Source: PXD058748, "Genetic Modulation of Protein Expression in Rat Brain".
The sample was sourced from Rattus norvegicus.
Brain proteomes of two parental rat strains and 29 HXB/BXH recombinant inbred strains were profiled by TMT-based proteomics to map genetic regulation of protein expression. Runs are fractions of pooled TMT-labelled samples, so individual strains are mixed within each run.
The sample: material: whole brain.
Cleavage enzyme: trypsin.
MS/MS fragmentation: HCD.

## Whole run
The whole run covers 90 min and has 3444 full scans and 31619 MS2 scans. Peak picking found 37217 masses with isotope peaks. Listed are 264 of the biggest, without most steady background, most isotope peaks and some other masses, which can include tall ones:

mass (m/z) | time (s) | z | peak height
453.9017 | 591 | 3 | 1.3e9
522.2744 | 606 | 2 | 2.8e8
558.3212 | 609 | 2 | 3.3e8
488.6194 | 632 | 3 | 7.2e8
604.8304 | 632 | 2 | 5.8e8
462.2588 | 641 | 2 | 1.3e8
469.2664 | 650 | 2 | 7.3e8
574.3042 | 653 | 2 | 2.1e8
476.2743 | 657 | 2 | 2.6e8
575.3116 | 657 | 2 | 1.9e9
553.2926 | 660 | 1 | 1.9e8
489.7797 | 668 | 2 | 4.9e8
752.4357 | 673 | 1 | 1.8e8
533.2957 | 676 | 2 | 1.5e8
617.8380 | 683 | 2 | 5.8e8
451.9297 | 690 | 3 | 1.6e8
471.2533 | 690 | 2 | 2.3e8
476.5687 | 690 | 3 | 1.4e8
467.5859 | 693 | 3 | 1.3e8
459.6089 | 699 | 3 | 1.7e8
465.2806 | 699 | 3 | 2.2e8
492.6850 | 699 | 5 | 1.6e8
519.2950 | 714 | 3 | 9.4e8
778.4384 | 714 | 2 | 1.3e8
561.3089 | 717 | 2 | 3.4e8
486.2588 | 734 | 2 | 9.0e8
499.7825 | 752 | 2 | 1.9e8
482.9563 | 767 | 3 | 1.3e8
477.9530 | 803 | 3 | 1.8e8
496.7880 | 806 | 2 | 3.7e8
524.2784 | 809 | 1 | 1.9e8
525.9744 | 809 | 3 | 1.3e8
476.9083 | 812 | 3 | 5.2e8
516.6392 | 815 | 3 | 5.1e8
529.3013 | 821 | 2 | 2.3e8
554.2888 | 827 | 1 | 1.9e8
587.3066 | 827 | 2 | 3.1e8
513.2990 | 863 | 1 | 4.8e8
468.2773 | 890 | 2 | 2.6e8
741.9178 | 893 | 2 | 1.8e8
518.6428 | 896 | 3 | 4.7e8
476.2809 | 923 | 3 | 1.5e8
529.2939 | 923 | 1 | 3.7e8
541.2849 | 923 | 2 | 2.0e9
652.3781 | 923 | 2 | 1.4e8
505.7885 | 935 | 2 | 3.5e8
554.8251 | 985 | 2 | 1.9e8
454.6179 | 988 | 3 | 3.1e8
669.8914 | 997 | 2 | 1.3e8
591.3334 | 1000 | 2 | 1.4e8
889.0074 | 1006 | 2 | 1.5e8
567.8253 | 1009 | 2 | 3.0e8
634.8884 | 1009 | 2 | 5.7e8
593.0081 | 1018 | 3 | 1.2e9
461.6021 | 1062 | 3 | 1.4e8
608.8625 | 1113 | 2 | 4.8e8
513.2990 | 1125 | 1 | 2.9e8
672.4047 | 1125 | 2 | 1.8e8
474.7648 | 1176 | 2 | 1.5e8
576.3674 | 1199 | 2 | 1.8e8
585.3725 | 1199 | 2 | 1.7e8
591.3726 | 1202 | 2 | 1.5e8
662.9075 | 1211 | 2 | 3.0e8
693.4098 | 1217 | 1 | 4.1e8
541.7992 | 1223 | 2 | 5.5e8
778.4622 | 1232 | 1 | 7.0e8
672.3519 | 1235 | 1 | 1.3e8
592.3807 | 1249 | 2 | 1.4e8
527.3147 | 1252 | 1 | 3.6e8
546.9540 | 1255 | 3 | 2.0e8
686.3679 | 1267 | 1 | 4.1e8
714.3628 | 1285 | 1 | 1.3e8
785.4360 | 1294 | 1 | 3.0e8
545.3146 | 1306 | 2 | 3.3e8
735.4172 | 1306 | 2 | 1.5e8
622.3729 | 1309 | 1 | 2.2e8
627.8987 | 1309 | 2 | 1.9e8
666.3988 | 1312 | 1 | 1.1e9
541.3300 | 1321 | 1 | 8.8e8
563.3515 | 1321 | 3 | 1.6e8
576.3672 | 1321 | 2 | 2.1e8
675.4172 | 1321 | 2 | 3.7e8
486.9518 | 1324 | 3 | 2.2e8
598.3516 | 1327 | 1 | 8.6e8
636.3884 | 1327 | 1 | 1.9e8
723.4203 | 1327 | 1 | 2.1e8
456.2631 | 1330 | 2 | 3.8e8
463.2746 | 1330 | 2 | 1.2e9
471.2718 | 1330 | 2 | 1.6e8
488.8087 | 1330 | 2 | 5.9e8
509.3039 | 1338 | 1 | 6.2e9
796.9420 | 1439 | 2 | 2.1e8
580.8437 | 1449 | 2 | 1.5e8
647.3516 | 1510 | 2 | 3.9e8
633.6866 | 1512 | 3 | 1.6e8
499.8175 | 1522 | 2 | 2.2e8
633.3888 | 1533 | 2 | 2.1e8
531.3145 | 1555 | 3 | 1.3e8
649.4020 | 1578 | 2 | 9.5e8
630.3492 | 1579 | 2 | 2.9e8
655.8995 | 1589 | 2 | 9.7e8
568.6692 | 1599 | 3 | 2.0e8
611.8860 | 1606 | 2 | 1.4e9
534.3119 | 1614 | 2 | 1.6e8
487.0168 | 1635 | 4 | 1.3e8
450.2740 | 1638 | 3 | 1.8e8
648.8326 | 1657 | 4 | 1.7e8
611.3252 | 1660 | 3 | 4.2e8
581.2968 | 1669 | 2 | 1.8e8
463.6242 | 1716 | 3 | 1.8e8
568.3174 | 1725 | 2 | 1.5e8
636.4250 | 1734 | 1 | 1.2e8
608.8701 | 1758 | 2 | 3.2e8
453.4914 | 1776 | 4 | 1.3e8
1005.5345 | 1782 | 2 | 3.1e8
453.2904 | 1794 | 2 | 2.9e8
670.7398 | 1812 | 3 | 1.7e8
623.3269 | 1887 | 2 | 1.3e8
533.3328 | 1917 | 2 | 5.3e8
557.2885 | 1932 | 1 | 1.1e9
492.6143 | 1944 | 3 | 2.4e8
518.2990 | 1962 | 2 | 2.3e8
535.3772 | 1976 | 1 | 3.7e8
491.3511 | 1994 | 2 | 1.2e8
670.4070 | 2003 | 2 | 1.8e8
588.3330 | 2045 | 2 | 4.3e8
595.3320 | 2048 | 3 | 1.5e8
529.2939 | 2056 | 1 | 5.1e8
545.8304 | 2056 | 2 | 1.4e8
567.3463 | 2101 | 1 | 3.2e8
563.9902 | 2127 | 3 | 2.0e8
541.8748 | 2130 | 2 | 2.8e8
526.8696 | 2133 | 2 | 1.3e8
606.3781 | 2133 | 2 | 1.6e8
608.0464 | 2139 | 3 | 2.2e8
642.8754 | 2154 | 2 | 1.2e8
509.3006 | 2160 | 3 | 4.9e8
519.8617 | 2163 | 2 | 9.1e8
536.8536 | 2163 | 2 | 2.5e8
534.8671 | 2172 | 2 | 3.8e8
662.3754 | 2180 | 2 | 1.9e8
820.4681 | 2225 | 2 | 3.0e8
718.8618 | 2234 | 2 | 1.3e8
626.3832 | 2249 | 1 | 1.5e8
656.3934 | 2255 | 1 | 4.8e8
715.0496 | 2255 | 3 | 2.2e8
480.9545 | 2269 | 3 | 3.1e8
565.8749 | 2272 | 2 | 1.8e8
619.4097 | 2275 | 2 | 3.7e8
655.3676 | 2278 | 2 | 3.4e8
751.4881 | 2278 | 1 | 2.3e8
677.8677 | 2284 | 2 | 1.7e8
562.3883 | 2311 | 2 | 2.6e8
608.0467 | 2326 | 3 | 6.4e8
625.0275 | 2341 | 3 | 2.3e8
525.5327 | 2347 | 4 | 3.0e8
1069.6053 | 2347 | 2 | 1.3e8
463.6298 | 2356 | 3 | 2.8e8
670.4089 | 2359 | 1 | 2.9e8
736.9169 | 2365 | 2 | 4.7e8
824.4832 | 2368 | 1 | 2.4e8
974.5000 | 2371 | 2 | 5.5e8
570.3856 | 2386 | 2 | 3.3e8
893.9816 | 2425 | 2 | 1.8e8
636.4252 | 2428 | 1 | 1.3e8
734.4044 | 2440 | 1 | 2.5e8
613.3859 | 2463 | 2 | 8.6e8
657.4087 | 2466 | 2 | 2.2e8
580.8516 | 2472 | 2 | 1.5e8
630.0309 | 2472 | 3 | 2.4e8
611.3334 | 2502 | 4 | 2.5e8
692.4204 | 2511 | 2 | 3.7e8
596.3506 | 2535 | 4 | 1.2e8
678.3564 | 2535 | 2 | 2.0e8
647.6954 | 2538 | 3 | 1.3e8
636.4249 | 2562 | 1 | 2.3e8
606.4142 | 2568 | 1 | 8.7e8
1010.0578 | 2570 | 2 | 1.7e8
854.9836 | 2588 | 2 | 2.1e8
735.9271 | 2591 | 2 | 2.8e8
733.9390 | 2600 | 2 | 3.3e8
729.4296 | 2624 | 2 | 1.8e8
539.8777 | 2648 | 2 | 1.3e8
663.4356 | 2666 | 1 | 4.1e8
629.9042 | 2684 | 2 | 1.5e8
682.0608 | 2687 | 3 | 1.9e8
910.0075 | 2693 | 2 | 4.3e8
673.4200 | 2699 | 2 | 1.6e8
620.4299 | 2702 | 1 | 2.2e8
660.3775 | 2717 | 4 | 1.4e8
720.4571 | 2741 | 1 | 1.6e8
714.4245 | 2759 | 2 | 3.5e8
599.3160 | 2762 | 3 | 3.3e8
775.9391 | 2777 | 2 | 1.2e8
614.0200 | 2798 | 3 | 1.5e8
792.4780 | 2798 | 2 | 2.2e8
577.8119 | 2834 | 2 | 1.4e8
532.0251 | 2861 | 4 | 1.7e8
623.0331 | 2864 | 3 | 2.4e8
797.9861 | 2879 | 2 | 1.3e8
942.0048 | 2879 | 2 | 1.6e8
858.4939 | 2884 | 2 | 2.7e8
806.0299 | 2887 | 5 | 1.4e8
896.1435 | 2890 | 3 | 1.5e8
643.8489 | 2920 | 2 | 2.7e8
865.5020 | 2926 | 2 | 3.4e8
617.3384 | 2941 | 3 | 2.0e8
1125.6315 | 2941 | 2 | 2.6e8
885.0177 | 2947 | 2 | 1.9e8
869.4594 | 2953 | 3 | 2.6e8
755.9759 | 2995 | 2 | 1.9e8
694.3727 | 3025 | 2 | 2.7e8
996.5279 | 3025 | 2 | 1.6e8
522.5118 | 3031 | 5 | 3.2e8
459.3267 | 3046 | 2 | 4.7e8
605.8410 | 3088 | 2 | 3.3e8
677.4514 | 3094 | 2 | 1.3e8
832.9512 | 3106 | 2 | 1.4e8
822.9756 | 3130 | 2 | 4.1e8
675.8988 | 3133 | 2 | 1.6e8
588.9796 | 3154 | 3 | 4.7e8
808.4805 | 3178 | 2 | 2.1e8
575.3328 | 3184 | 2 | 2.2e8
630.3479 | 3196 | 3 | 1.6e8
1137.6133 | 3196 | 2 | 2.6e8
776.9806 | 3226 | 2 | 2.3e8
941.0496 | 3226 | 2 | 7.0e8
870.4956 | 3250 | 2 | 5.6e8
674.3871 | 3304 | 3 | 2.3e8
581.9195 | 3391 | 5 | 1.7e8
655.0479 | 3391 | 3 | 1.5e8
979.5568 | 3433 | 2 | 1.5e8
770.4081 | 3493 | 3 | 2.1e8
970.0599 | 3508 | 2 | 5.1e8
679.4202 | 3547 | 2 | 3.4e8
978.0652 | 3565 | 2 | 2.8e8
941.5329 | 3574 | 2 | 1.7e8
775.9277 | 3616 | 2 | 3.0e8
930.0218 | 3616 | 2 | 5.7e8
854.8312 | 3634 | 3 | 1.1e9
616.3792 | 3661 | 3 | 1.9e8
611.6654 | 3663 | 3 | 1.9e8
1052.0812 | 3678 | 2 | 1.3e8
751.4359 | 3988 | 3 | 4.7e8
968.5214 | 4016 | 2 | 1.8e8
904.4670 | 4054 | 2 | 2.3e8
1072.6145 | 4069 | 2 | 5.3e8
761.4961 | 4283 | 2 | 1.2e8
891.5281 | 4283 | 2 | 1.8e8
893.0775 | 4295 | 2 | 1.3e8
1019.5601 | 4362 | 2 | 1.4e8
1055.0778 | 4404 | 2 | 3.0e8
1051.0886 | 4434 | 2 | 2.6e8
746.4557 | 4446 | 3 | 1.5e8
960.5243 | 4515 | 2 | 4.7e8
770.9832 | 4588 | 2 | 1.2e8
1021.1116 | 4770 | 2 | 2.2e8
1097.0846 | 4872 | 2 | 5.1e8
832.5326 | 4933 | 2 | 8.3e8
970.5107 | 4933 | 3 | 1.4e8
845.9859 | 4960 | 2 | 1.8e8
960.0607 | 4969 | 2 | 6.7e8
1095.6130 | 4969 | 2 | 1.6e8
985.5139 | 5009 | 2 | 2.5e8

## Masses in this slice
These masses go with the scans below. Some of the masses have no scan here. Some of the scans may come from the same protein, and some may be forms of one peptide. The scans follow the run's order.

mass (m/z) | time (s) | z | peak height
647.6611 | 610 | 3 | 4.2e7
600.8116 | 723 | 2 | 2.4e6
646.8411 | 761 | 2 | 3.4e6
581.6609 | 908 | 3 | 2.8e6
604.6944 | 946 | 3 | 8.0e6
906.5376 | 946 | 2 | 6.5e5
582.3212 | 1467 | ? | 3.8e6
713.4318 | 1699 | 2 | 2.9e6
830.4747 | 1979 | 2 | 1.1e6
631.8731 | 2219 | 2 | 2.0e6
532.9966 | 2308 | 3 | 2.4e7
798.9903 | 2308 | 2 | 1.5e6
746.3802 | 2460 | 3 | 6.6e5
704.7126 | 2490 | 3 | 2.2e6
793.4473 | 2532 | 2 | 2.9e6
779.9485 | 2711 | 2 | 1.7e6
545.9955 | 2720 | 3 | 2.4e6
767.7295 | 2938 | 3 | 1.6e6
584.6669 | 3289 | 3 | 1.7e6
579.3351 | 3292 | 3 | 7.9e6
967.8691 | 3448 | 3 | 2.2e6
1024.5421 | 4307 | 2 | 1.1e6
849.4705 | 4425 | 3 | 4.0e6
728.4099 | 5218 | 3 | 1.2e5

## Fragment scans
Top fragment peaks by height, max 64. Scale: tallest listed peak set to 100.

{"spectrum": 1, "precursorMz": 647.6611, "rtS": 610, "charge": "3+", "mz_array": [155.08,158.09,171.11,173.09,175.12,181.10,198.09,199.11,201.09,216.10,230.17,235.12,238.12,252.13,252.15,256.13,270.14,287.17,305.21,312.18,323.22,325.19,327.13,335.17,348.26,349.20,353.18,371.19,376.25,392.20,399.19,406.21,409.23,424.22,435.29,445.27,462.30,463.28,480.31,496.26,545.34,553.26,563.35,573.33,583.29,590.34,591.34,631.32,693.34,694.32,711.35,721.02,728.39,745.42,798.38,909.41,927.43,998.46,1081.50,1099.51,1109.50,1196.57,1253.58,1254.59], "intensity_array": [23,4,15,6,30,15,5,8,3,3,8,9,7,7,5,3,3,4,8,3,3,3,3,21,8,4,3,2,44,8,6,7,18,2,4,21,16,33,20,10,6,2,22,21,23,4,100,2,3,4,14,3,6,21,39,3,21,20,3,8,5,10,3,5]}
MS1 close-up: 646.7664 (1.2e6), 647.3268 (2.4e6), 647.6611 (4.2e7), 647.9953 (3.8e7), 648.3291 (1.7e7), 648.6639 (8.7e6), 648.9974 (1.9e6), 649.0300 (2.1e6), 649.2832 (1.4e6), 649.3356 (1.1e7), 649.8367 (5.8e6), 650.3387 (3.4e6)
Call: [TMTpro]-ASQPGPTAESQSSPHR (0.99)
Source protein: Erythrocyte membrane protein band 4.1-like 2 (Epb41l2, A0A0G2K162)
Peak labels: int. PG at 155.08; y1-NH3 at 158.09; int. PT-CO at 171.11; int. TA at 173.09; y1 at 175.12; int. PT-H2O at 181.10; int. SQ-H2O at 198.09; int. PT at 199.11; int. AE at 201.09; int. SQ at 216.10; int. PH at 235.12; int. GPT-H2O at 238.12; int. PGP at 252.13; int. GPT at 256.13; int. PTA at 270.14; cleaved tag at 305.21; y2 at 312.18; a1 at 348.26; int. PGPT at 353.18; b1 at 376.25; y3-NH3 at 392.20; int. PTAE at 399.19; y3 at 409.23; int. PGPTA at 424.22; a2 at 435.29; b2-H2O at 445.27; b2 at 463.28; y4 at 496.26; int. PGPTAE at 553.26; a3 at 563.35; b3-H2O at 573.33; y5 at 583.29; b3 at 591.34; y6-H2O at 693.34; y6-NH3 at 694.32; y6 at 711.35; b5-NH3 at 728.39; b5 at 745.42; y7 at 798.38; y8-H2O at 909.41; y8 at 927.43; y9 at 998.46; y10-H2O at 1081.50; y10 at 1099.51; y11 at 1196.57; y12 at 1253.58

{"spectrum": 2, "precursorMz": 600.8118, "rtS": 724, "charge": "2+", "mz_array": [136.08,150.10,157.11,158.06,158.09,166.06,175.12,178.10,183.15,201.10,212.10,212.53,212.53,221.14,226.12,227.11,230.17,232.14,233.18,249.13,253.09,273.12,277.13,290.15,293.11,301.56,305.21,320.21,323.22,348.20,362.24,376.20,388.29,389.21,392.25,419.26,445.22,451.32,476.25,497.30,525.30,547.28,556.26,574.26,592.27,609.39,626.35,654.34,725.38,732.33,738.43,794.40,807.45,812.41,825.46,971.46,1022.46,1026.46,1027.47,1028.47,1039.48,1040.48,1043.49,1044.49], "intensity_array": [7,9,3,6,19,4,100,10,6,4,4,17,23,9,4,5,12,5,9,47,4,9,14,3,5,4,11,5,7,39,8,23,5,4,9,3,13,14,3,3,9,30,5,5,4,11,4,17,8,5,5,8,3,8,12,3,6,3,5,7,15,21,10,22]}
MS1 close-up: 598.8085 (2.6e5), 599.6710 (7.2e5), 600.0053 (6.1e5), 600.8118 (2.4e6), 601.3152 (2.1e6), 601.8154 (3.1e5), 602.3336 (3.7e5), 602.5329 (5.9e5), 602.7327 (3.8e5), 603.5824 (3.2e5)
Call: [TMTpro]-GYEASVDR (0.99)
Source protein: Protein-glutamine gamma-glutamyltransferase 2 (Tgm2, Q9WVJ6)
Peak labels: imm(Y) at 136.08; y1-H2O at 157.11; y1-NH3 at 158.09; y1 at 175.12; y2-NH3 at 273.12; y2 at 290.15; cleaved tag at 305.21; b1 at 362.24; y3 at 389.21; y4 at 476.25; a2 at 497.30; b2 at 525.30; y5 at 547.28; a3 at 626.35; b3 at 654.34; b4 at 725.38; b5-H2O at 794.40; b5 at 812.41

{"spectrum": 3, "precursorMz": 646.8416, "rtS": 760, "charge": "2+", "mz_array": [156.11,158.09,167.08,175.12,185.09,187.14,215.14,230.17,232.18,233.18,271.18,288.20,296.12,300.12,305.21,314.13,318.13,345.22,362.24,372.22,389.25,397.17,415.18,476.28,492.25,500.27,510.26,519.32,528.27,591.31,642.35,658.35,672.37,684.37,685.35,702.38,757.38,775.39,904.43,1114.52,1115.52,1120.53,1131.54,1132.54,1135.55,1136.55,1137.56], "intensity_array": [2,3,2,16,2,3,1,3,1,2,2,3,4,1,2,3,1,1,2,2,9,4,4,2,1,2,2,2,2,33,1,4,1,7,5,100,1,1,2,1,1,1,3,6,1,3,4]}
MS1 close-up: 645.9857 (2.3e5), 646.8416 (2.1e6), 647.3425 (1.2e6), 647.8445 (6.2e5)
Call: [TMTpro]-GGGDPSETLR (0.99)
Source protein: Rho/Rac guanine nucleotide exchange factor 18 (Arhgef18, A0A8I5ZLL3)
Peak labels: y1-NH3 at 158.09; int. PS-H2O at 167.08; y1 at 175.12; int. PS at 185.09; int. TL-CO at 187.14; int. TL at 215.14; y2-NH3 at 271.18; y2 at 288.20; int. PSE-H2O at 296.12; int. DPS at 300.12; cleaved tag at 305.21; int. PSE at 314.13; int. SET at 318.13; b1 at 362.24; y3-NH3 at 372.22; y3 at 389.25; int. PSET at 415.18; b3 at 476.28; int. PSETL at 528.27; b4 at 591.31; y6-H2O at 684.37; y6-NH3 at 685.35; y6 at 702.38; b6-H2O at 757.38; b6 at 775.39; b7 at 904.43

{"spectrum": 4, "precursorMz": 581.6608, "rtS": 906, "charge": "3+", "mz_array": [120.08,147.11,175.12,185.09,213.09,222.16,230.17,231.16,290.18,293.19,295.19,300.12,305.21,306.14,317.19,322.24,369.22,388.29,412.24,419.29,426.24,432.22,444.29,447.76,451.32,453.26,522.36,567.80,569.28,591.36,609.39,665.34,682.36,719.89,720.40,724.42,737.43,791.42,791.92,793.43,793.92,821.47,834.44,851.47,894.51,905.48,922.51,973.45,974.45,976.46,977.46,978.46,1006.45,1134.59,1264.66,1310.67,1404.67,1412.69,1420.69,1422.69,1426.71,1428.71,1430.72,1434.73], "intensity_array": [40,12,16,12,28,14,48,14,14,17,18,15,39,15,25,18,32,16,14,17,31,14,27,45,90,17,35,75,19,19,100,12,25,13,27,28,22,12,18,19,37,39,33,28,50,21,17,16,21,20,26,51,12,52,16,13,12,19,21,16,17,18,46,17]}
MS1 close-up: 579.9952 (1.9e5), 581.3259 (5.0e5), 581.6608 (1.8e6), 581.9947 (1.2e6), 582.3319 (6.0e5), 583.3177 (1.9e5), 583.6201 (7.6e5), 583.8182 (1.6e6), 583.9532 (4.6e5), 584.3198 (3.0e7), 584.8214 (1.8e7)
Call: [TMTpro]-RFENAPDSAK[TMTpro] (0.99)
Source protein: ELKS/Rab6-interacting/CAST family member 1 (Erc1, Q811U3)
Peak labels: imm(F) at 120.08; int. PD-CO at 185.09; int. PD at 213.09; b1²⁺ at 231.16; int. PDS at 300.12; cleaved tag at 305.21; b3²⁺ at 369.22; b4²⁺ at 426.24; y1 at 451.32; y2 at 522.36; b7²⁺ at 567.80; b2-NH3 at 591.36; y3 at 609.39; b3-NH3 at 720.40; y4 at 724.42; b3 at 737.43; y5 at 821.47; b4-NH3 at 834.44; b4 at 851.47; a5 at 894.51; b5-NH3 at 905.48; b5 at 922.51; b7 at 1134.59; y9-H2O at 1264.66

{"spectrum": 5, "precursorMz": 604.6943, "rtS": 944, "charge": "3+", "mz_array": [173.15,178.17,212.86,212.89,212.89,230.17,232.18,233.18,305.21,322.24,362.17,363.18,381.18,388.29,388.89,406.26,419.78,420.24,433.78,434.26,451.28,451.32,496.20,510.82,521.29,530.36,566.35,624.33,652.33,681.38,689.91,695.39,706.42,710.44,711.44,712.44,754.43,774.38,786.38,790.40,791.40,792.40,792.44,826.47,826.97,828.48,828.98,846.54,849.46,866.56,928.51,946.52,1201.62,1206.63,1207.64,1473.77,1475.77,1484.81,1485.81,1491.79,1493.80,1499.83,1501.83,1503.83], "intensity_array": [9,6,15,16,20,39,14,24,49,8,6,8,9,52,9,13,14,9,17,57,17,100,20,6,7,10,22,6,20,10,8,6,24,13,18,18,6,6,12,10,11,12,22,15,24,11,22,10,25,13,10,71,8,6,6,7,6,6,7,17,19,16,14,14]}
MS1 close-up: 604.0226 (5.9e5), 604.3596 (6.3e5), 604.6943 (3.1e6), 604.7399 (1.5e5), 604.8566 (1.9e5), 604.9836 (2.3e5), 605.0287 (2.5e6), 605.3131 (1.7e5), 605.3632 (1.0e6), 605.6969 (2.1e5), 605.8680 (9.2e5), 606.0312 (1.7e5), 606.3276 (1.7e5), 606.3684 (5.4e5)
Call: [TMTpro]-EK[TMTpro]PGPEDK[TMTpro] (0.99)
Source protein: Folate receptor 1 (Adult), isoform CRA_b (Folr1, A6I6X2)
Peak labels: cleaved tag at 305.21; int. PGPE at 381.18; a1 at 406.26; b2²⁺ at 433.78; b1 at 434.26; y1 at 451.32; int. PGPED at 496.20; b4²⁺ at 510.82; y2 at 566.35; b7²⁺ at 681.38; y7²⁺ at 689.91; y3 at 695.39; y4 at 792.44; y5 at 849.46; b2 at 866.56; y6-H2O at 928.51; y6 at 946.52

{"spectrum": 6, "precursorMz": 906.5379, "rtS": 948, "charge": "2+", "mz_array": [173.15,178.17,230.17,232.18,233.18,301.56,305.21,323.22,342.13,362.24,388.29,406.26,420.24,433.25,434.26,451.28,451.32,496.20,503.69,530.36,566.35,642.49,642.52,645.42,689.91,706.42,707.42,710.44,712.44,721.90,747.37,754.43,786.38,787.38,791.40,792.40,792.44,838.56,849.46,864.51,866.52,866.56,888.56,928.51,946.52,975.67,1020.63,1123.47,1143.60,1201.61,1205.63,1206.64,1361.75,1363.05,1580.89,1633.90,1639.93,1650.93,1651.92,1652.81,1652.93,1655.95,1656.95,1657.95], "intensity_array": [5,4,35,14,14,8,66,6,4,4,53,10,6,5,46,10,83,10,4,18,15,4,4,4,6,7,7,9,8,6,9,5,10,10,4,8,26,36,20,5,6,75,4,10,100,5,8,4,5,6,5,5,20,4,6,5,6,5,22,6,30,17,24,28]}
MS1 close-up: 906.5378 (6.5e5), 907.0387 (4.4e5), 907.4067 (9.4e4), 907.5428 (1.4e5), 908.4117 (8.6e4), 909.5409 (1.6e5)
The same neutral mass as scan 5, in a different charge state and at about the same time. The peaks in common include that scan's b1, b2, y1, y2, y4, y5, y6 and y7²⁺.
Call: [TMTpro]-EK[TMTpro]PGPEDK[TMTpro] (0.98)
Source protein: Folate receptor 1 (Adult), isoform CRA_b (Folr1, A6I6X2)
Peak labels: cleaved tag at 305.21; int. PED at 342.13; a1 at 406.26; b1 at 434.26; y1 at 451.32; int. PGPED at 496.20; int. K[TMTpro]P at 530.36; y2 at 566.35; y7²⁺ at 689.91; y4 at 792.44; a2 at 838.56; y5 at 849.46; b2 at 866.56; y6-H2O at 928.51; y6 at 946.52; b4 at 1020.63; b7 at 1361.75

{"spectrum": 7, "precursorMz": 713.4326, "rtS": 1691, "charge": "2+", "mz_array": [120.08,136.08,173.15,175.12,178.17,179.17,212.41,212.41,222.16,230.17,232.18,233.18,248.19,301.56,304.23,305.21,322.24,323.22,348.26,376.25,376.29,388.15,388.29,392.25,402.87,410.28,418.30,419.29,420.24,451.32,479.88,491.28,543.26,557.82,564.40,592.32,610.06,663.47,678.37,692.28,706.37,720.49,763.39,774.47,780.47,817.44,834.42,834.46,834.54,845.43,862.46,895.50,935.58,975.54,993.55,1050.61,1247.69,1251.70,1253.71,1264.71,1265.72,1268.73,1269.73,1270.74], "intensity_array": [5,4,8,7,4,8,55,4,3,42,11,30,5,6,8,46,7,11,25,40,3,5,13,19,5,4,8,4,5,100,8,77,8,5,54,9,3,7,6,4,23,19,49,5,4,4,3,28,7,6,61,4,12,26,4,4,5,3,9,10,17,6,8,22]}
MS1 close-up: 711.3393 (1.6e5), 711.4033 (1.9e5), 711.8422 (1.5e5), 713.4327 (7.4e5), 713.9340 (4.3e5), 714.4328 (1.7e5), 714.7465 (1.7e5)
Call: [TMTpro]-ADTNGVIK[TMTpro] (0.99)
Source protein: RNA helicase (Ddx19a, Q68FX3)
Peak labels: cleaved tag at 305.21; a1 at 348.26; b1 at 376.25; int. DTNG at 388.15; y1 at 451.32; b2 at 491.28; y2 at 564.40; b3 at 592.32; y3 at 663.47; a4 at 678.37; b4 at 706.37; y4 at 720.49; b5 at 763.39; a6 at 834.46; y5 at 834.54; b6-NH3 at 845.43; b6 at 862.46; y6 at 935.58; b7 at 975.54; y7 at 1050.61

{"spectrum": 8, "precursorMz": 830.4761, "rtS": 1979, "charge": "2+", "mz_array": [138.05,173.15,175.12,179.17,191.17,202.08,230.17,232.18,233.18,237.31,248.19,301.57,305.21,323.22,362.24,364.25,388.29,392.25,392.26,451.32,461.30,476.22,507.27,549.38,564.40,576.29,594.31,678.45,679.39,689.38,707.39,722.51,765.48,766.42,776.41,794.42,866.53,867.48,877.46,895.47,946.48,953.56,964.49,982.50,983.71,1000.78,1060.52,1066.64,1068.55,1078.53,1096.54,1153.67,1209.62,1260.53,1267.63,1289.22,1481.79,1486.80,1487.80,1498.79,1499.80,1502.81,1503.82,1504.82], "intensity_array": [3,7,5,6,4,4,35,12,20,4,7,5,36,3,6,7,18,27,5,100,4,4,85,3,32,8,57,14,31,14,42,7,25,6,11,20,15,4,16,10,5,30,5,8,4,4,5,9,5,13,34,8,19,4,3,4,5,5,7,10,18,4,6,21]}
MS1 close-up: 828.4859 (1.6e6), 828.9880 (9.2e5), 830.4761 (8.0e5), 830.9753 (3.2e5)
Call: [TMTpro]-SDSISTSNIK[TMTpro] (0.99)
Source protein: Nuclear cap-binding protein subunit 3 (Ncbp3, D3ZXL5)
Peak labels: int. SN at 202.08; cleaved tag at 305.21; a1 at 364.25; b1 at 392.25; y1 at 451.32; b2 at 507.27; y2 at 564.40; b3-H2O at 576.29; b3 at 594.31; y3 at 678.45; a4 at 679.39; b4-H2O at 689.38; b4 at 707.39; y4 at 765.48; a5 at 766.42; b5-H2O at 776.41; b5 at 794.42; y5 at 866.53; a6 at 867.48; b6-H2O at 877.46; b6 at 895.47; y6 at 953.56; b7-H2O at 964.49; b7 at 982.50; y7 at 1066.64; a8 at 1068.55; b8-H2O at 1078.53; b8 at 1096.54; y8 at 1153.67; b9 at 1209.62

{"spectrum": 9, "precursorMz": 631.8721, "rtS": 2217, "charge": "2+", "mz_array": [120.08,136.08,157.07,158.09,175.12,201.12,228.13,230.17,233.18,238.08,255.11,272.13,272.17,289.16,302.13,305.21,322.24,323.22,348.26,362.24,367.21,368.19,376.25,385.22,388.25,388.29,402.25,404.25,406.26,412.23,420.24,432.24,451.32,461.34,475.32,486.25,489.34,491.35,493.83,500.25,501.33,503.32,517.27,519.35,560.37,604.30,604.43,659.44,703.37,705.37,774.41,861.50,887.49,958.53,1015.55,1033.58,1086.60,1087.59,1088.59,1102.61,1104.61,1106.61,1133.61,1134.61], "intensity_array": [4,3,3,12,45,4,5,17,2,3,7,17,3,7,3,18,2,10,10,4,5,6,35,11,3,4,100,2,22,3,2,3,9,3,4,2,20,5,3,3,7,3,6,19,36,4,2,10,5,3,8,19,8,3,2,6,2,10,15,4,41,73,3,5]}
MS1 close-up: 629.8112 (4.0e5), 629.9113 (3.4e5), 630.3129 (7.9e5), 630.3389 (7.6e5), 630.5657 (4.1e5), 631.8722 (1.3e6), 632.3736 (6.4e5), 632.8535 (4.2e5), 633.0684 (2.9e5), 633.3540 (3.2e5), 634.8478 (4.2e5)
Call: [TMTpro]-ALAVSDLNR (0.99)
Source protein: Pyruvate carboxylase, mitochondrial (Pc, P52873)
Peak labels: y1-NH3 at 158.09; y1 at 175.12; int. LN at 228.13; y2-NH3 at 272.13; y2 at 289.16; int. VSD at 302.13; cleaved tag at 305.21; a1 at 348.26; b1 at 376.25; y3-NH3 at 385.22; y3 at 402.25; a2 at 461.34; b2 at 489.34; y4-NH3 at 500.25; y4 at 517.27; b3 at 560.37; y5 at 604.30; b4 at 659.44; y6 at 703.37; y7 at 774.41; b6 at 861.50; y8 at 887.49

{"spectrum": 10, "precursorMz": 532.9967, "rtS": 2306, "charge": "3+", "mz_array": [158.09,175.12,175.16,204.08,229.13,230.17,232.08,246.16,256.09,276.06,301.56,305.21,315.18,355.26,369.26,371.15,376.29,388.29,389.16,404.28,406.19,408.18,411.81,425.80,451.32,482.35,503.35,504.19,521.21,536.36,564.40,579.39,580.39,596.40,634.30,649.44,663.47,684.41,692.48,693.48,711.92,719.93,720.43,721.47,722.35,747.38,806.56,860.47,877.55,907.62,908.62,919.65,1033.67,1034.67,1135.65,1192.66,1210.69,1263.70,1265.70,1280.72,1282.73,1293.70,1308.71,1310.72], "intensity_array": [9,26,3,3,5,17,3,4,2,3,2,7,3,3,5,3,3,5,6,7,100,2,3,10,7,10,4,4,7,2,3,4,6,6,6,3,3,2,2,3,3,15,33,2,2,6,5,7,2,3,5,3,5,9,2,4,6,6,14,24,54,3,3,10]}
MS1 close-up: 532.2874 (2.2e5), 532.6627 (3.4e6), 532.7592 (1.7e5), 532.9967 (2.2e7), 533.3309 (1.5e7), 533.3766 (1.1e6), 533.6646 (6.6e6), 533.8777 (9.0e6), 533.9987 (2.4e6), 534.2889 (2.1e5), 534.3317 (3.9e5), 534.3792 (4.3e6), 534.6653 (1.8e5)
Call: [TMTpro]-K[TMTpro]LILDC[Carbamidomethyl]AR (0.99)
Source protein: Transketolase (Tkt, A0ABK0LTY1)
Peak labels: y1-NH3 at 158.09; y1 at 175.12; y2-NH3 at 229.13; y2 at 246.16; cleaved tag at 305.21; b1²⁺ at 369.26; y3-NH3 at 389.16; y3 at 406.19; b2²⁺ at 425.80; b3²⁺ at 482.35; y4-NH3 at 504.19; y4 at 521.21; b5²⁺ at 596.40; y5 at 634.30; y6 at 747.38; y7 at 860.47

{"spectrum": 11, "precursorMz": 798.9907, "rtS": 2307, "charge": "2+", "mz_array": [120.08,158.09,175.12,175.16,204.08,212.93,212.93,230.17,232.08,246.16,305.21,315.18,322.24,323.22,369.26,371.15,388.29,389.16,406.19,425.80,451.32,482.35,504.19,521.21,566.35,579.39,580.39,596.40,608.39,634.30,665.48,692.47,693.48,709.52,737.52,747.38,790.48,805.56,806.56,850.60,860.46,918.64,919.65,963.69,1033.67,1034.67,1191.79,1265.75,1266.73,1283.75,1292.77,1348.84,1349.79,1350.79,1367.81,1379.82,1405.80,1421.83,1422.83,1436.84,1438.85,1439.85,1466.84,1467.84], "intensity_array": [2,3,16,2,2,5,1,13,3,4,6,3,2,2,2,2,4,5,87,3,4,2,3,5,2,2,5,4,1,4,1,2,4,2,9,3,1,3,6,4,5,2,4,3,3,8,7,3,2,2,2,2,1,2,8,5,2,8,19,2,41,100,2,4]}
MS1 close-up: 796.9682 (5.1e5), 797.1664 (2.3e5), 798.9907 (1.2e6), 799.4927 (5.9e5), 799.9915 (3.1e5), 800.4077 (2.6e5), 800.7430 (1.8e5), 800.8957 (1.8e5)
Same neutral mass as scan 10, in a different charge state and at about the same time. Recurring here: that scan's b5²⁺, y1, y2, y3, y4, y5, y6 and y7.
Call: [TMTpro]-K[TMTpro]LILDC[Carbamidomethyl]AR (0.99)
Source protein: Transketolase (Tkt, A0ABK0LTY1)
Peak labels: y1-NH3 at 158.09; y1 at 175.12; y2 at 246.16; cleaved tag at 305.21; y3-NH3 at 389.16; y3 at 406.19; y4-NH3 at 504.19; y4 at 521.21; b5²⁺ at 596.40; y5 at 634.30; a1 at 709.52; b1 at 737.52; y6 at 747.38; prec-NH3²⁺ at 790.48; b2 at 850.60; y7 at 860.46; b3 at 963.69; b5 at 1191.79

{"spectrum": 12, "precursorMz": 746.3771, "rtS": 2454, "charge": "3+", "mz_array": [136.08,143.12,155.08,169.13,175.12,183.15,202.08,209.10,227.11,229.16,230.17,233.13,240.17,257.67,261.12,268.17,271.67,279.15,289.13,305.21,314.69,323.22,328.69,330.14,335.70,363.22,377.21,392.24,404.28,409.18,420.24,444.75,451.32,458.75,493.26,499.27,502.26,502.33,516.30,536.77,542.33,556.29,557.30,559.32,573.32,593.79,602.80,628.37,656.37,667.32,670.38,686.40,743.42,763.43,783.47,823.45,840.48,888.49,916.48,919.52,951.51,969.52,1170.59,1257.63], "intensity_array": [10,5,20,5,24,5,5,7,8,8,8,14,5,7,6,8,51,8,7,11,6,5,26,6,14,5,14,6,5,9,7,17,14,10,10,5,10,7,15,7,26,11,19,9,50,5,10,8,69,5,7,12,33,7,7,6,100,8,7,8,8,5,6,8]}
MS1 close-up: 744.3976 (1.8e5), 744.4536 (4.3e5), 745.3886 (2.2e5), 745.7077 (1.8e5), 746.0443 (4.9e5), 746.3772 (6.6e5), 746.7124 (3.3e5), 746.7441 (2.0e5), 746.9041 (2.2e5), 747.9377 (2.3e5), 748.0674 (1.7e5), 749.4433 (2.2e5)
Call: [TMTpro]-M[Oxidation]PGNPYSSNEPGIGPLMR (0.90)
Source protein: E3 ubiquitin-protein ligase UBR4 (Ubr4, Q2TL32)
Peak labels: imm(Y) at 136.08; y1 at 175.12; int. PGI at 268.17; y2-NH3 at 289.13; cleaved tag at 305.21; y4-NH3 at 499.27; y4 at 516.30; b3-CH4SO at 542.33; y5-NH3 at 556.29; y5 at 573.32; b4-CH4SO at 656.37; y6 at 686.40; y7 at 743.42; y8-NH3 at 823.45; y8 at 840.48; b6-CH4SO at 916.48; y9-H2O at 951.51; y9 at 969.52; y11 at 1170.59; y12 at 1257.63

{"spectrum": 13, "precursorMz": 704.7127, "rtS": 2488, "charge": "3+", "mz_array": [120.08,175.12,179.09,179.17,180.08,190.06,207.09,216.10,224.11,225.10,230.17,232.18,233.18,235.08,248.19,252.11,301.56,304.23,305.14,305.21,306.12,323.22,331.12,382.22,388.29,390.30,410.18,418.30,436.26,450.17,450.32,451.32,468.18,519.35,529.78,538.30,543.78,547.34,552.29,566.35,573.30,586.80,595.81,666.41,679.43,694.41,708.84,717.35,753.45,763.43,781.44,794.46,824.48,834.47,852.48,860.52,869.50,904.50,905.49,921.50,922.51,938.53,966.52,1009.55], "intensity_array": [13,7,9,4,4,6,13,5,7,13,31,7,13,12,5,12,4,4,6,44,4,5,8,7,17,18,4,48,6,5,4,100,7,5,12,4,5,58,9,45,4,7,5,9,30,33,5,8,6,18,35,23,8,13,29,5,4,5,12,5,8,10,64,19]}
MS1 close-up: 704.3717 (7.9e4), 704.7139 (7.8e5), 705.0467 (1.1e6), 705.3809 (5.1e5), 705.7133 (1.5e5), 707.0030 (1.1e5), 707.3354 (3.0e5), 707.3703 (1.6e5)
Call: [TMTpro]-LEFSANHSQDLDK[TMTpro] (0.99)
Source protein: NIF3-like protein 1 (Nif3l1, Q4V7D6)
Peak labels: imm(F) at 120.08; int. HS-H2O at 207.09; int. SQ at 216.10; int. NH-CO at 224.11; int. HS at 225.10; int. NH at 252.11; cleaved tag at 305.21; int. SQD at 331.12; a1 at 390.30; int. SANH at 410.18; b1 at 418.30; y1 at 451.32; int. HSQD at 468.18; a2 at 519.35; b7-NH3²⁺ at 543.78; b2 at 547.34; b7²⁺ at 552.29; y2 at 566.35; b8-H2O²⁺ at 586.80; b8²⁺ at 595.81; a3 at 666.41; y3 at 679.43; b3 at 694.41; b10-NH3²⁺ at 708.84; b10²⁺ at 717.35; a4 at 753.45; b4-H2O at 763.43; b4 at 781.44; y4 at 794.46; a5 at 824.48; b5-H2O at 834.47; b5 at 852.48; y5-H2O at 904.50; y5-NH3 at 905.49; y5 at 922.51; a6 at 938.53; b6 at 966.52; y6 at 1009.55

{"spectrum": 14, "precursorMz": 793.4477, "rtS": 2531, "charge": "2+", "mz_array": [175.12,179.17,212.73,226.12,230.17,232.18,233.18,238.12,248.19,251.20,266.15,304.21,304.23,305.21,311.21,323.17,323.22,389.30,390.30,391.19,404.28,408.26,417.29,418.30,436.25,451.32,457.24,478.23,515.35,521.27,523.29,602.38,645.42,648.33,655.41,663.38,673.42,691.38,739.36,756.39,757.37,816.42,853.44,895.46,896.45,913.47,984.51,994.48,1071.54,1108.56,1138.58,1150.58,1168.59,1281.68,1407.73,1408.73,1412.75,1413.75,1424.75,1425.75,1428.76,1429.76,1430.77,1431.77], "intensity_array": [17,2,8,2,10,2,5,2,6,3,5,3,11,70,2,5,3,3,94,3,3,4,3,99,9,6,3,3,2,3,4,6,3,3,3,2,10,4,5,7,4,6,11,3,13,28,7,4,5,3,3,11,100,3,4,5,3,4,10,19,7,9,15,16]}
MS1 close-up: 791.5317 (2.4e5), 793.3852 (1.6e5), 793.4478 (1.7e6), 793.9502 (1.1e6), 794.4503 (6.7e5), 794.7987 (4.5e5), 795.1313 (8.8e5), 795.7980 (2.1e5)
Call: [TMTpro]-IPSAPPAGLSSER (0.99)
Source protein: SMCR8-C9orf72 complex subunit (Smcr8, D3ZJR6)
Peak labels: y1 at 175.12; int. PAG at 226.12; int. APP at 266.15; cleaved tag at 305.21; int. PPAG at 323.17; a1 at 390.30; y3 at 391.19; b1 at 418.30; int. PPAGL at 436.25; y9²⁺ at 457.24; y4 at 478.23; b2 at 515.35; int. PSAPPA at 521.27; int. PPAGLS at 523.29; b3 at 602.38; a4 at 645.42; y6 at 648.33; b4-H2O at 655.41; b4 at 673.42; y8 at 816.42; y9-H2O at 895.46; y9-NH3 at 896.45; y9 at 913.47; y10 at 984.51; y11 at 1071.54; y12-H2O at 1150.58; y12 at 1168.59

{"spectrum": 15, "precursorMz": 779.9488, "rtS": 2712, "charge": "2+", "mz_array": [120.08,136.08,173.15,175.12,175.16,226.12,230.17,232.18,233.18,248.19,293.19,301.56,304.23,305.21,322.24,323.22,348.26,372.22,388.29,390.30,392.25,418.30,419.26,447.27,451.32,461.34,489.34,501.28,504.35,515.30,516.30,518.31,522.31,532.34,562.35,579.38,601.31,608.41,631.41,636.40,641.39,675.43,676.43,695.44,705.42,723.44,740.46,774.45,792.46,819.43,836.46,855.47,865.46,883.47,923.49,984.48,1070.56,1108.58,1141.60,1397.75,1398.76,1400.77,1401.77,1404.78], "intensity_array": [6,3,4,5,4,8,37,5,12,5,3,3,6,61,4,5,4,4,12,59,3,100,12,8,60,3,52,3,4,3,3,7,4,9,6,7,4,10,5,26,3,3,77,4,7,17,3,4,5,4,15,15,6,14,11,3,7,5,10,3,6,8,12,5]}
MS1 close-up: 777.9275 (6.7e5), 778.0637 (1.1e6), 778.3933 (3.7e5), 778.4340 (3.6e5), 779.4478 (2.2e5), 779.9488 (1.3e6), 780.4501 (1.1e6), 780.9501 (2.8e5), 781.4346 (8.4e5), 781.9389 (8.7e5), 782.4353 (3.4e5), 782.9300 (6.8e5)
Call: [TMTpro]-IAFSC[Carbamidomethyl]PQK[TMTpro] (0.99)
Source protein: Glyoxalase domain-containing protein 4 (Glod4, Q5I0D1)
Peak labels: imm(F) at 120.08; int. PQ at 226.12; cleaved tag at 305.21; a1 at 390.30; b1 at 418.30; y1 at 451.32; a2 at 461.34; b2 at 489.34; y2-NH3 at 562.35; y2 at 579.38; a3 at 608.41; b3 at 636.40; y3 at 676.43; a4 at 695.44; b4-H2O at 705.42; b4 at 723.44; y4-NH3 at 819.43; y4 at 836.46; a5 at 855.47; b5-H2O at 865.46; b5 at 883.47; y5 at 923.49; y6 at 1070.56; b7 at 1108.58; y7 at 1141.60

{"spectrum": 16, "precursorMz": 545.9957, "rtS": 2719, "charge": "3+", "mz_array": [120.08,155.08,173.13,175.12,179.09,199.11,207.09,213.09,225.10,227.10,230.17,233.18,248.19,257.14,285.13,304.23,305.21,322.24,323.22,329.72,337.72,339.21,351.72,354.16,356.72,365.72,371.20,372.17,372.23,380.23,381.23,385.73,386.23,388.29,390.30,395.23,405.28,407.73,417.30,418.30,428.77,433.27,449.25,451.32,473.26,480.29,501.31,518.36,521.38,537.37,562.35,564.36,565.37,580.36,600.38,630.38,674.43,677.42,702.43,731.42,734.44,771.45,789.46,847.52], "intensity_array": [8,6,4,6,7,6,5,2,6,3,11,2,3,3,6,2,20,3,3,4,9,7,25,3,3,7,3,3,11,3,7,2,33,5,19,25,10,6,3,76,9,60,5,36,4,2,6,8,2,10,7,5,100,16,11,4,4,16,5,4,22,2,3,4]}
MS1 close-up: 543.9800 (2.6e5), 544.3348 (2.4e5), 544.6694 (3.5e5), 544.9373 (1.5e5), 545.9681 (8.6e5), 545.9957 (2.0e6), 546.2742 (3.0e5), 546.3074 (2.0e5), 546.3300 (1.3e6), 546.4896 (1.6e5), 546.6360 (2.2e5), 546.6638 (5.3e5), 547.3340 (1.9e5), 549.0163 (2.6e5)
Call: [TMTpro]-IFHSLGPEK[TMTpro] (0.99)
Source protein: Synapsin-3 (Syn3, O70441)
Peak labels: imm(F) at 120.08; int. GP at 155.08; int. PE-CO at 199.11; int. HS-H2O at 207.09; int. HS at 225.10; int. PE at 227.10; int. FH-CO at 257.14; int. FH at 285.13; cleaved tag at 305.21; y3²⁺ at 339.21; b3²⁺ at 351.72; int. FHS-H2O at 354.16; int. FHS at 372.17; b4-H2O²⁺ at 386.23; a1 at 390.30; b4²⁺ at 395.23; b1 at 418.30; y1 at 451.32; b6²⁺ at 480.29; a2 at 537.37; y2-H2O at 562.35; b2 at 565.37; y2 at 580.36; a3 at 674.43; y3 at 677.42; b3 at 702.43; y4 at 734.44; b4-H2O at 771.45; b4 at 789.46; y5 at 847.52

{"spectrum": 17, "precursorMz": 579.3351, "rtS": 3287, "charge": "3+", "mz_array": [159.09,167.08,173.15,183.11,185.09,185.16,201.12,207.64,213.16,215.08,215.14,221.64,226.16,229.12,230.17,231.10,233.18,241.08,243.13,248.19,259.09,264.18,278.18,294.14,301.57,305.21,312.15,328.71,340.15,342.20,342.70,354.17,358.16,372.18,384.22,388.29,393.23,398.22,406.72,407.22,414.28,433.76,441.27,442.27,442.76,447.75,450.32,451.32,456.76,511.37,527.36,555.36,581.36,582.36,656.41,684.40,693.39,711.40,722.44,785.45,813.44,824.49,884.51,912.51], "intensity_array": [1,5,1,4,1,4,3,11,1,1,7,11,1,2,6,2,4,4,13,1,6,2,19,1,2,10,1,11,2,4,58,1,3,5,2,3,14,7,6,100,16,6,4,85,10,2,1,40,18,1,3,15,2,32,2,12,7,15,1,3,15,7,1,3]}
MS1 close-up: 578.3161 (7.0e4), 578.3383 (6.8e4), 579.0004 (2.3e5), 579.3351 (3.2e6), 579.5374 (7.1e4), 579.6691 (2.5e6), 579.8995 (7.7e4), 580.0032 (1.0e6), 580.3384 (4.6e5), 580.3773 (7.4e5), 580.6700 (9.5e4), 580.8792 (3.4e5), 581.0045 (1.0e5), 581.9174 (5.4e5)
Call: [TMTpro]-HLEEVLEMK[TMTpro] (0.99)
Source protein: ELKS/Rab6-interacting/CAST family member 1 (Erc1, Q811U3)
Peak labels: int. VL-CO at 185.16; int. EV-CO at 201.12; int. VL at 213.16; int. LE-CO at 215.14; b1²⁺ at 221.64; y1²⁺ at 226.16; int. EV at 229.12; int. EE-CO at 231.10; int. EE-H2O at 241.08; int. LE at 243.13; int. EE at 259.09; b2²⁺ at 278.18; cleaved tag at 305.21; int. EEV-H2O at 340.15; int. EVL at 342.20; b3²⁺ at 342.70; int. LEE-H2O at 354.17; int. EEV at 358.16; int. LEE at 372.18; b4-H2O²⁺ at 398.22; b4²⁺ at 407.22; a1 at 414.28; b1 at 442.27; b5-H2O²⁺ at 447.75; y1 at 451.32; b5²⁺ at 456.76; a2 at 527.36; b2 at 555.36; y2 at 582.36; a3 at 656.41; b3 at 684.40; y3-H2O at 693.39; y3 at 711.40; a4 at 785.45; b4 at 813.44; y4 at 824.49; a5 at 884.51; b5 at 912.51

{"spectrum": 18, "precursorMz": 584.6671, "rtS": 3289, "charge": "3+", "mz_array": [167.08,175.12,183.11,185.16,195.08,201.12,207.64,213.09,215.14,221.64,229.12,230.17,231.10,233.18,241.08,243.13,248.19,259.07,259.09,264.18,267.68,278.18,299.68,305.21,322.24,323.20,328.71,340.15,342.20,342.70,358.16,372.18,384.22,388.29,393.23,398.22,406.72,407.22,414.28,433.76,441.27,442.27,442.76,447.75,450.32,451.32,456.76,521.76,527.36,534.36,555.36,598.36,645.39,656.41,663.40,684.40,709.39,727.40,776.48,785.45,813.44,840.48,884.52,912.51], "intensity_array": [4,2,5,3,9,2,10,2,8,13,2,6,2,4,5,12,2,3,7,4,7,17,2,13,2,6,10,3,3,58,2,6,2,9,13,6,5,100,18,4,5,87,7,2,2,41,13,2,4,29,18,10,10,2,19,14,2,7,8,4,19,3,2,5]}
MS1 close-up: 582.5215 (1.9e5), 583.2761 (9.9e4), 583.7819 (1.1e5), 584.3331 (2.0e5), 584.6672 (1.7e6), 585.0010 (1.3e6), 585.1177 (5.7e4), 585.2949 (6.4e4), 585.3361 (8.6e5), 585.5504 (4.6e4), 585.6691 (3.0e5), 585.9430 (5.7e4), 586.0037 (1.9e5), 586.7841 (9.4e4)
Relative to scan 17, this peptide measures about 16.00 Da heavier. The peaks in common include that scan's b2²⁺, b3, b3²⁺, b4, b4²⁺, b5, b5²⁺ and y1. Moved by the same mass: that scan's y2 to 598.36, y3 to 727.40, y4 to 840.48.
Call: [TMTpro]-HLEEVLEM[Oxidation]K[TMTpro] (0.99)
Source protein: ELKS/Rab6-interacting/CAST family member 1 (Erc1, Q811U3)
Peak labels: int. EV-CO at 201.12; int. LE-CO at 215.14; b1²⁺ at 221.64; int. EV at 229.12; int. EE-CO at 231.10; int. EE-H2O at 241.08; int. LE at 243.13; int. EE at 259.09; y2-CH4SO²⁺ at 267.68; b2²⁺ at 278.18; y2²⁺ at 299.68; cleaved tag at 305.21; int. EEV-H2O at 340.15; int. EVL at 342.20; b3²⁺ at 342.70; int. EEV at 358.16; int. LEE at 372.18; b4-H2O²⁺ at 398.22; b4²⁺ at 407.22; a1 at 414.28; b1 at 442.27; b5-H2O²⁺ at 447.75; y1 at 451.32; b5²⁺ at 456.76; a2 at 527.36; y2-CH4SO at 534.36; b2 at 555.36; y2 at 598.36; a3 at 656.41; y3-CH4SO at 663.40; b3 at 684.40; y3-H2O at 709.39; y3 at 727.40; y4-CH4SO at 776.48; a4 at 785.45; b4 at 813.44; y4 at 840.48; a5 at 884.52; b5 at 912.51

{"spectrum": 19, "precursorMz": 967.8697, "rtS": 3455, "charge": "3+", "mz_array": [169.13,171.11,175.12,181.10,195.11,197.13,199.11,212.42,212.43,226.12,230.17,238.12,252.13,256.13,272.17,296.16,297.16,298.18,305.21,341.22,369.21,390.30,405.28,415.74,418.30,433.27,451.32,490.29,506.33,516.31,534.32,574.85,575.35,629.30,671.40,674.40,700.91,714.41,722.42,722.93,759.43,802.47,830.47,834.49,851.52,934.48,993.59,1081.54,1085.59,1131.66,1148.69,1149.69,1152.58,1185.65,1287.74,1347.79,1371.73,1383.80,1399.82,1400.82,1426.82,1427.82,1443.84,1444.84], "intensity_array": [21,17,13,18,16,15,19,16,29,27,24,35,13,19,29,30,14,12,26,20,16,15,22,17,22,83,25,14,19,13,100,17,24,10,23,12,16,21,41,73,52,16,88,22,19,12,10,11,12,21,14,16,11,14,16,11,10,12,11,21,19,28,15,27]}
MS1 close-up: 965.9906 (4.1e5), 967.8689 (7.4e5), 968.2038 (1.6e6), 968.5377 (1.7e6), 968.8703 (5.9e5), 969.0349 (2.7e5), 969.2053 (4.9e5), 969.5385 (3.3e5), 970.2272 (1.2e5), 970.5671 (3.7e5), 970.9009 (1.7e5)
Call: [TMTpro]-QTPQAPTGLMEPPTPVTPVVQRPR (0.90)
Source protein: Synapsin-3 (Syn3, O70441)
Peak labels: int. PV-CO at 169.13; int. GL at 171.11; y1 at 175.12; int. TP-H2O at 181.10; int. PP at 195.11; int. PV at 197.13; int. TP at 199.11; int. PQ at 226.12; int. PTG-H2O at 238.12; int. PTG at 256.13; y2 at 272.17; int. PPT at 296.16; int. PQA at 297.16; int. TPV at 298.18; cleaved tag at 305.21; int. PTGL at 369.21; a1 at 405.28; b1 at 433.27; a2 at 506.33; b2-H2O at 516.31; b2 at 534.32; y10²⁺ at 574.85; y10²⁺ M+1 at 575.35; int. PTGLME at 629.30; y13²⁺ at 722.42; b4 at 759.43; a5 at 802.47; b5 at 830.47; y7-NH3 at 834.49; y7 at 851.52; b8 at 1085.59; y10-NH3 at 1131.66; y10 at 1148.69; y10 M+1 at 1149.69; y13-NH3 at 1426.82; y13-NH3 M+1 at 1427.82; y13 at 1443.84
Further peaks fit a co-eluting peptide: [TMTpro]-LC[Carbamidomethyl]QNNFALGYK[TMTpro], charge 2, m/z 968.54; its peaks: y1 at 451.32; y3 at 671.40; b5 at 934.48; b6 at 1081.54; b7 at 1152.58

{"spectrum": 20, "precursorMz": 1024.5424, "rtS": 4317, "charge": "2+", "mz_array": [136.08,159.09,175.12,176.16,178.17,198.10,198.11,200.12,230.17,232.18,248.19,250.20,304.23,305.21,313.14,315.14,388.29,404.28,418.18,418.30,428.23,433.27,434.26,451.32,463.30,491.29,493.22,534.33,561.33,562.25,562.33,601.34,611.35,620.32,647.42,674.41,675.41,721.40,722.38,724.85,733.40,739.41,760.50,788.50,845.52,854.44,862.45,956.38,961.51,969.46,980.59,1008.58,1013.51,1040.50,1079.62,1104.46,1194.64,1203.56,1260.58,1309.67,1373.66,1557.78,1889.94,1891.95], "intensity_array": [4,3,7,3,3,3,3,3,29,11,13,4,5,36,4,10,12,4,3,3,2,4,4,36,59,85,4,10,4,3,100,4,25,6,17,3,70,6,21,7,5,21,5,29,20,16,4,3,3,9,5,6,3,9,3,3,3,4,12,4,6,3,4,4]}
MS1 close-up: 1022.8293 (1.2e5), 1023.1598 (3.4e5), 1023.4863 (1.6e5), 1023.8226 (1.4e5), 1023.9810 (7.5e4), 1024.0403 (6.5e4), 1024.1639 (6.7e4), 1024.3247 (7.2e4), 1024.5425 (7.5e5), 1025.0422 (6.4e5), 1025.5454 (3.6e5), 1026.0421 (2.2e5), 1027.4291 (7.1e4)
Call: [TMTpro]-WALLGYADDQC[Carbamidomethyl]K[TMTpro] (0.99)
Source protein: Glyoxalase domain-containing protein 4 (Glod4, Q5I0D1)
Peak labels: imm(Y) at 136.08; imm(W) at 159.09; cleaved tag at 305.21; y1 at 451.32; a1 at 463.30; b1 at 491.29; a2 at 534.33; b2 at 562.33; y2 at 611.35; a3 at 647.42; b3 at 675.41; y3-H2O at 721.40; y3-NH3 at 722.38; y3 at 739.41; a4 at 760.50; b4 at 788.50; b5 at 845.52; y4 at 854.44; y5 at 969.46; a6 at 980.59; b6 at 1008.58; y6 at 1040.50; b7 at 1079.62; b8 at 1194.64; y7 at 1203.56; y8 at 1260.58; b9 at 1309.67; y9 at 1373.66; y11 at 1557.78

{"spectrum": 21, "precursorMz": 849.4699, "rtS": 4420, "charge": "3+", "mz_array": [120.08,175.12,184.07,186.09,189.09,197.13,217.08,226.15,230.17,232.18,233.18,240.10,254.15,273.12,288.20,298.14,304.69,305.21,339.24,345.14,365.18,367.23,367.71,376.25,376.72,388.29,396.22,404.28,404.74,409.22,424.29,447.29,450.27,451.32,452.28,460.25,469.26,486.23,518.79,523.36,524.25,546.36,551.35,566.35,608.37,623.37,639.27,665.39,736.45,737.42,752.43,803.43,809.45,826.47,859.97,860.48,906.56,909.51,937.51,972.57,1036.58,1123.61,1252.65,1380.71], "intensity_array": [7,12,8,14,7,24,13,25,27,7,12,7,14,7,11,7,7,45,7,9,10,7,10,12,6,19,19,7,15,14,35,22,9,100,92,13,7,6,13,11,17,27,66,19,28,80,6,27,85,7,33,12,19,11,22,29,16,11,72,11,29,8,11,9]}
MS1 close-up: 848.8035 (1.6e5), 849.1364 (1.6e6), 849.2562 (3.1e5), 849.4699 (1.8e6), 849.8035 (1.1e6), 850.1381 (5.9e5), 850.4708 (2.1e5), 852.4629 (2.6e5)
Call: [TMTpro]-FVGGSGQVSEQIM[Oxidation]GLLGDK[TMTpro] (0.90)
Source protein: Amine oxidase [flavin-containing] A (Maoa, P21396)
Peak labels: imm(F) at 120.08; int. GQ at 186.09; int. SE-CO at 189.09; int. SE at 217.08; int. SGQ at 273.12; cleaved tag at 305.21; int. SEQ at 345.14; a1 at 424.29; y1 at 451.32; b1 at 452.28; y7-NH3²⁺ at 518.79; a2 at 523.36; b2 at 551.35; y2 at 566.35; b3 at 608.37; y3 at 623.37; b4 at 665.39; y4 at 736.45; b5 at 752.43; b6 at 809.45; y13-H2O²⁺ at 860.48; y6 at 906.56; a7 at 909.51; b7 at 937.51; b8 at 1036.58; b9 at 1123.61; b10 at 1252.65; b11 at 1380.71

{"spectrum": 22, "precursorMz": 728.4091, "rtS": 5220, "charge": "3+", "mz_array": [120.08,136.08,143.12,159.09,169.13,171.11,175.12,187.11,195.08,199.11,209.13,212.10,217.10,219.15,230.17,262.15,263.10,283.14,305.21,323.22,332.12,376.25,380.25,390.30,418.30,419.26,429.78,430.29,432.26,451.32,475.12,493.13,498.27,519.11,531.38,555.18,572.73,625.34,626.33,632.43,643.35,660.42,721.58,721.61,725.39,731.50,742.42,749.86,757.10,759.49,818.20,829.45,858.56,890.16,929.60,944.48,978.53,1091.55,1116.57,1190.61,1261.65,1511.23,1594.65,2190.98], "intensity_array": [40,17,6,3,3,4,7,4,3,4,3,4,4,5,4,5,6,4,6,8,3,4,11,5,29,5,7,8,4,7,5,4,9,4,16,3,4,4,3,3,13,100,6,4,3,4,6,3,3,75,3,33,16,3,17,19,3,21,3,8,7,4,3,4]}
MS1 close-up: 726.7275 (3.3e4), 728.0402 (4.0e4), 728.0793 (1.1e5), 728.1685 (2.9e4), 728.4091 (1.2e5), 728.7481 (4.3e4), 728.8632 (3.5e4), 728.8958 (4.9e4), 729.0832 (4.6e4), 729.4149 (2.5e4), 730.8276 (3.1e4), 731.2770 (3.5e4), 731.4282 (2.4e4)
Call: [TMTpro]-ILEVVAVFDSVQM[Oxidation]AVSR (0.99)
Source protein: Diacylglycerol kinase (Dgkh, D3ZSZ6)
Peak labels: imm(F) at 120.08; int. VA-CO at 143.12; int. VA at 171.11; y1 at 175.12; int. SV at 187.11; y2 at 262.15; int. FD at 263.10; cleaved tag at 305.21; a1 at 390.30; b1 at 418.30; y4 at 432.26; b2 at 531.38; a3 at 632.43; y6-CH4SO at 643.35; b3 at 660.42; a4 at 731.50; y7-CH4SO at 742.42; b4 at 759.49; y8-CH4SO at 829.45; b5 at 858.56; b6 at 929.60; y9-CH4SO at 944.48; y10-CH4SO at 1091.55; y11-CH4SO at 1190.61; y12-CH4SO at 1261.65

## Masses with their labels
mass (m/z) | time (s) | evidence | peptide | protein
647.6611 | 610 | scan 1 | [TMTpro]-ASQPGPTAESQSSPHR | Epb41l2
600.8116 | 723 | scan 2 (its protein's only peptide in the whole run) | [TMTpro]-GYEASVDR | Tgm2 (rests on one peptide)
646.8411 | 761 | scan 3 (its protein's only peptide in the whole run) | [TMTpro]-GGGDPSETLR | Arhgef18 (rests on one peptide)
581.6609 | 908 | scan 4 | [TMTpro]-RFENAPDSAK[TMTpro] | Erc1
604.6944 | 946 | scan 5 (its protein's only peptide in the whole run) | [TMTpro]-EK[TMTpro]PGPEDK[TMTpro] | Folr1 (rests on one peptide)
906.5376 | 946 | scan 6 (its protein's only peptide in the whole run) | [TMTpro]-EK[TMTpro]PGPEDK[TMTpro] | Folr1 (rests on one peptide)
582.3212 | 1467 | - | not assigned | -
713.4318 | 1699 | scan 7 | [TMTpro]-ADTNGVIK[TMTpro] | Ddx19a
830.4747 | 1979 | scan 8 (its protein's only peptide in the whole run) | [TMTpro]-SDSISTSNIK[TMTpro] | Ncbp3 (rests on one peptide)
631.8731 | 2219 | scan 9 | [TMTpro]-ALAVSDLNR | Pc
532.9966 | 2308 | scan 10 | [TMTpro]-K[TMTpro]LILDC[Carbamidomethyl]AR | Tkt
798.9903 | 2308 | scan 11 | [TMTpro]-K[TMTpro]LILDC[Carbamidomethyl]AR | Tkt
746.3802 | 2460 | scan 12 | [TMTpro]-M[Oxidation]PGNPYSSNEPGIGPLMR | Ubr4
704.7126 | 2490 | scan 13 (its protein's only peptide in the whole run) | [TMTpro]-LEFSANHSQDLDK[TMTpro] | Nif3l1 (rests on one peptide)
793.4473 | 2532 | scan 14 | [TMTpro]-IPSAPPAGLSSER | Smcr8
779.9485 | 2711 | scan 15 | [TMTpro]-IAFSC[Carbamidomethyl]PQK[TMTpro] | Glod4
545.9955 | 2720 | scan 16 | [TMTpro]-IFHSLGPEK[TMTpro] | Syn3
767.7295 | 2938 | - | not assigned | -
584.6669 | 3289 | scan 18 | [TMTpro]-HLEEVLEM[Oxidation]K[TMTpro] | Erc1
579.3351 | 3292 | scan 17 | [TMTpro]-HLEEVLEMK[TMTpro] | Erc1
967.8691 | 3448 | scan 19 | [TMTpro]-QTPQAPTGLMEPPTPVTPVVQRPR | Syn3
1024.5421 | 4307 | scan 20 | [TMTpro]-WALLGYADDQC[Carbamidomethyl]K[TMTpro] | Glod4
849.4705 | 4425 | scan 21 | [TMTpro]-FVGGSGQVSEQIM[Oxidation]GLLGDK[TMTpro] | Maoa
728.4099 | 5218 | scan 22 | [TMTpro]-ILEVVAVFDSVQM[Oxidation]AVSR | Dgkh

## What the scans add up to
- Scans 4, 17 and 18: 2 peptides of ELKS/Rab6-interacting/CAST family member 1 (Erc1, Q811U3). These scans cover residues 367-376 and 851-859 of its 948 residues.
- Scans 15 and 20: 2 peptides of Glyoxalase domain-containing protein 4 (Glod4, Q5I0D1). These scans cover residues 172-183 and 202-209 of its 298 residues.
- Scans 16 and 19: 2 peptides of Synapsin-3 (Syn3, O70441). These scans cover residues 69-92 and 213-221 of its 579 residues.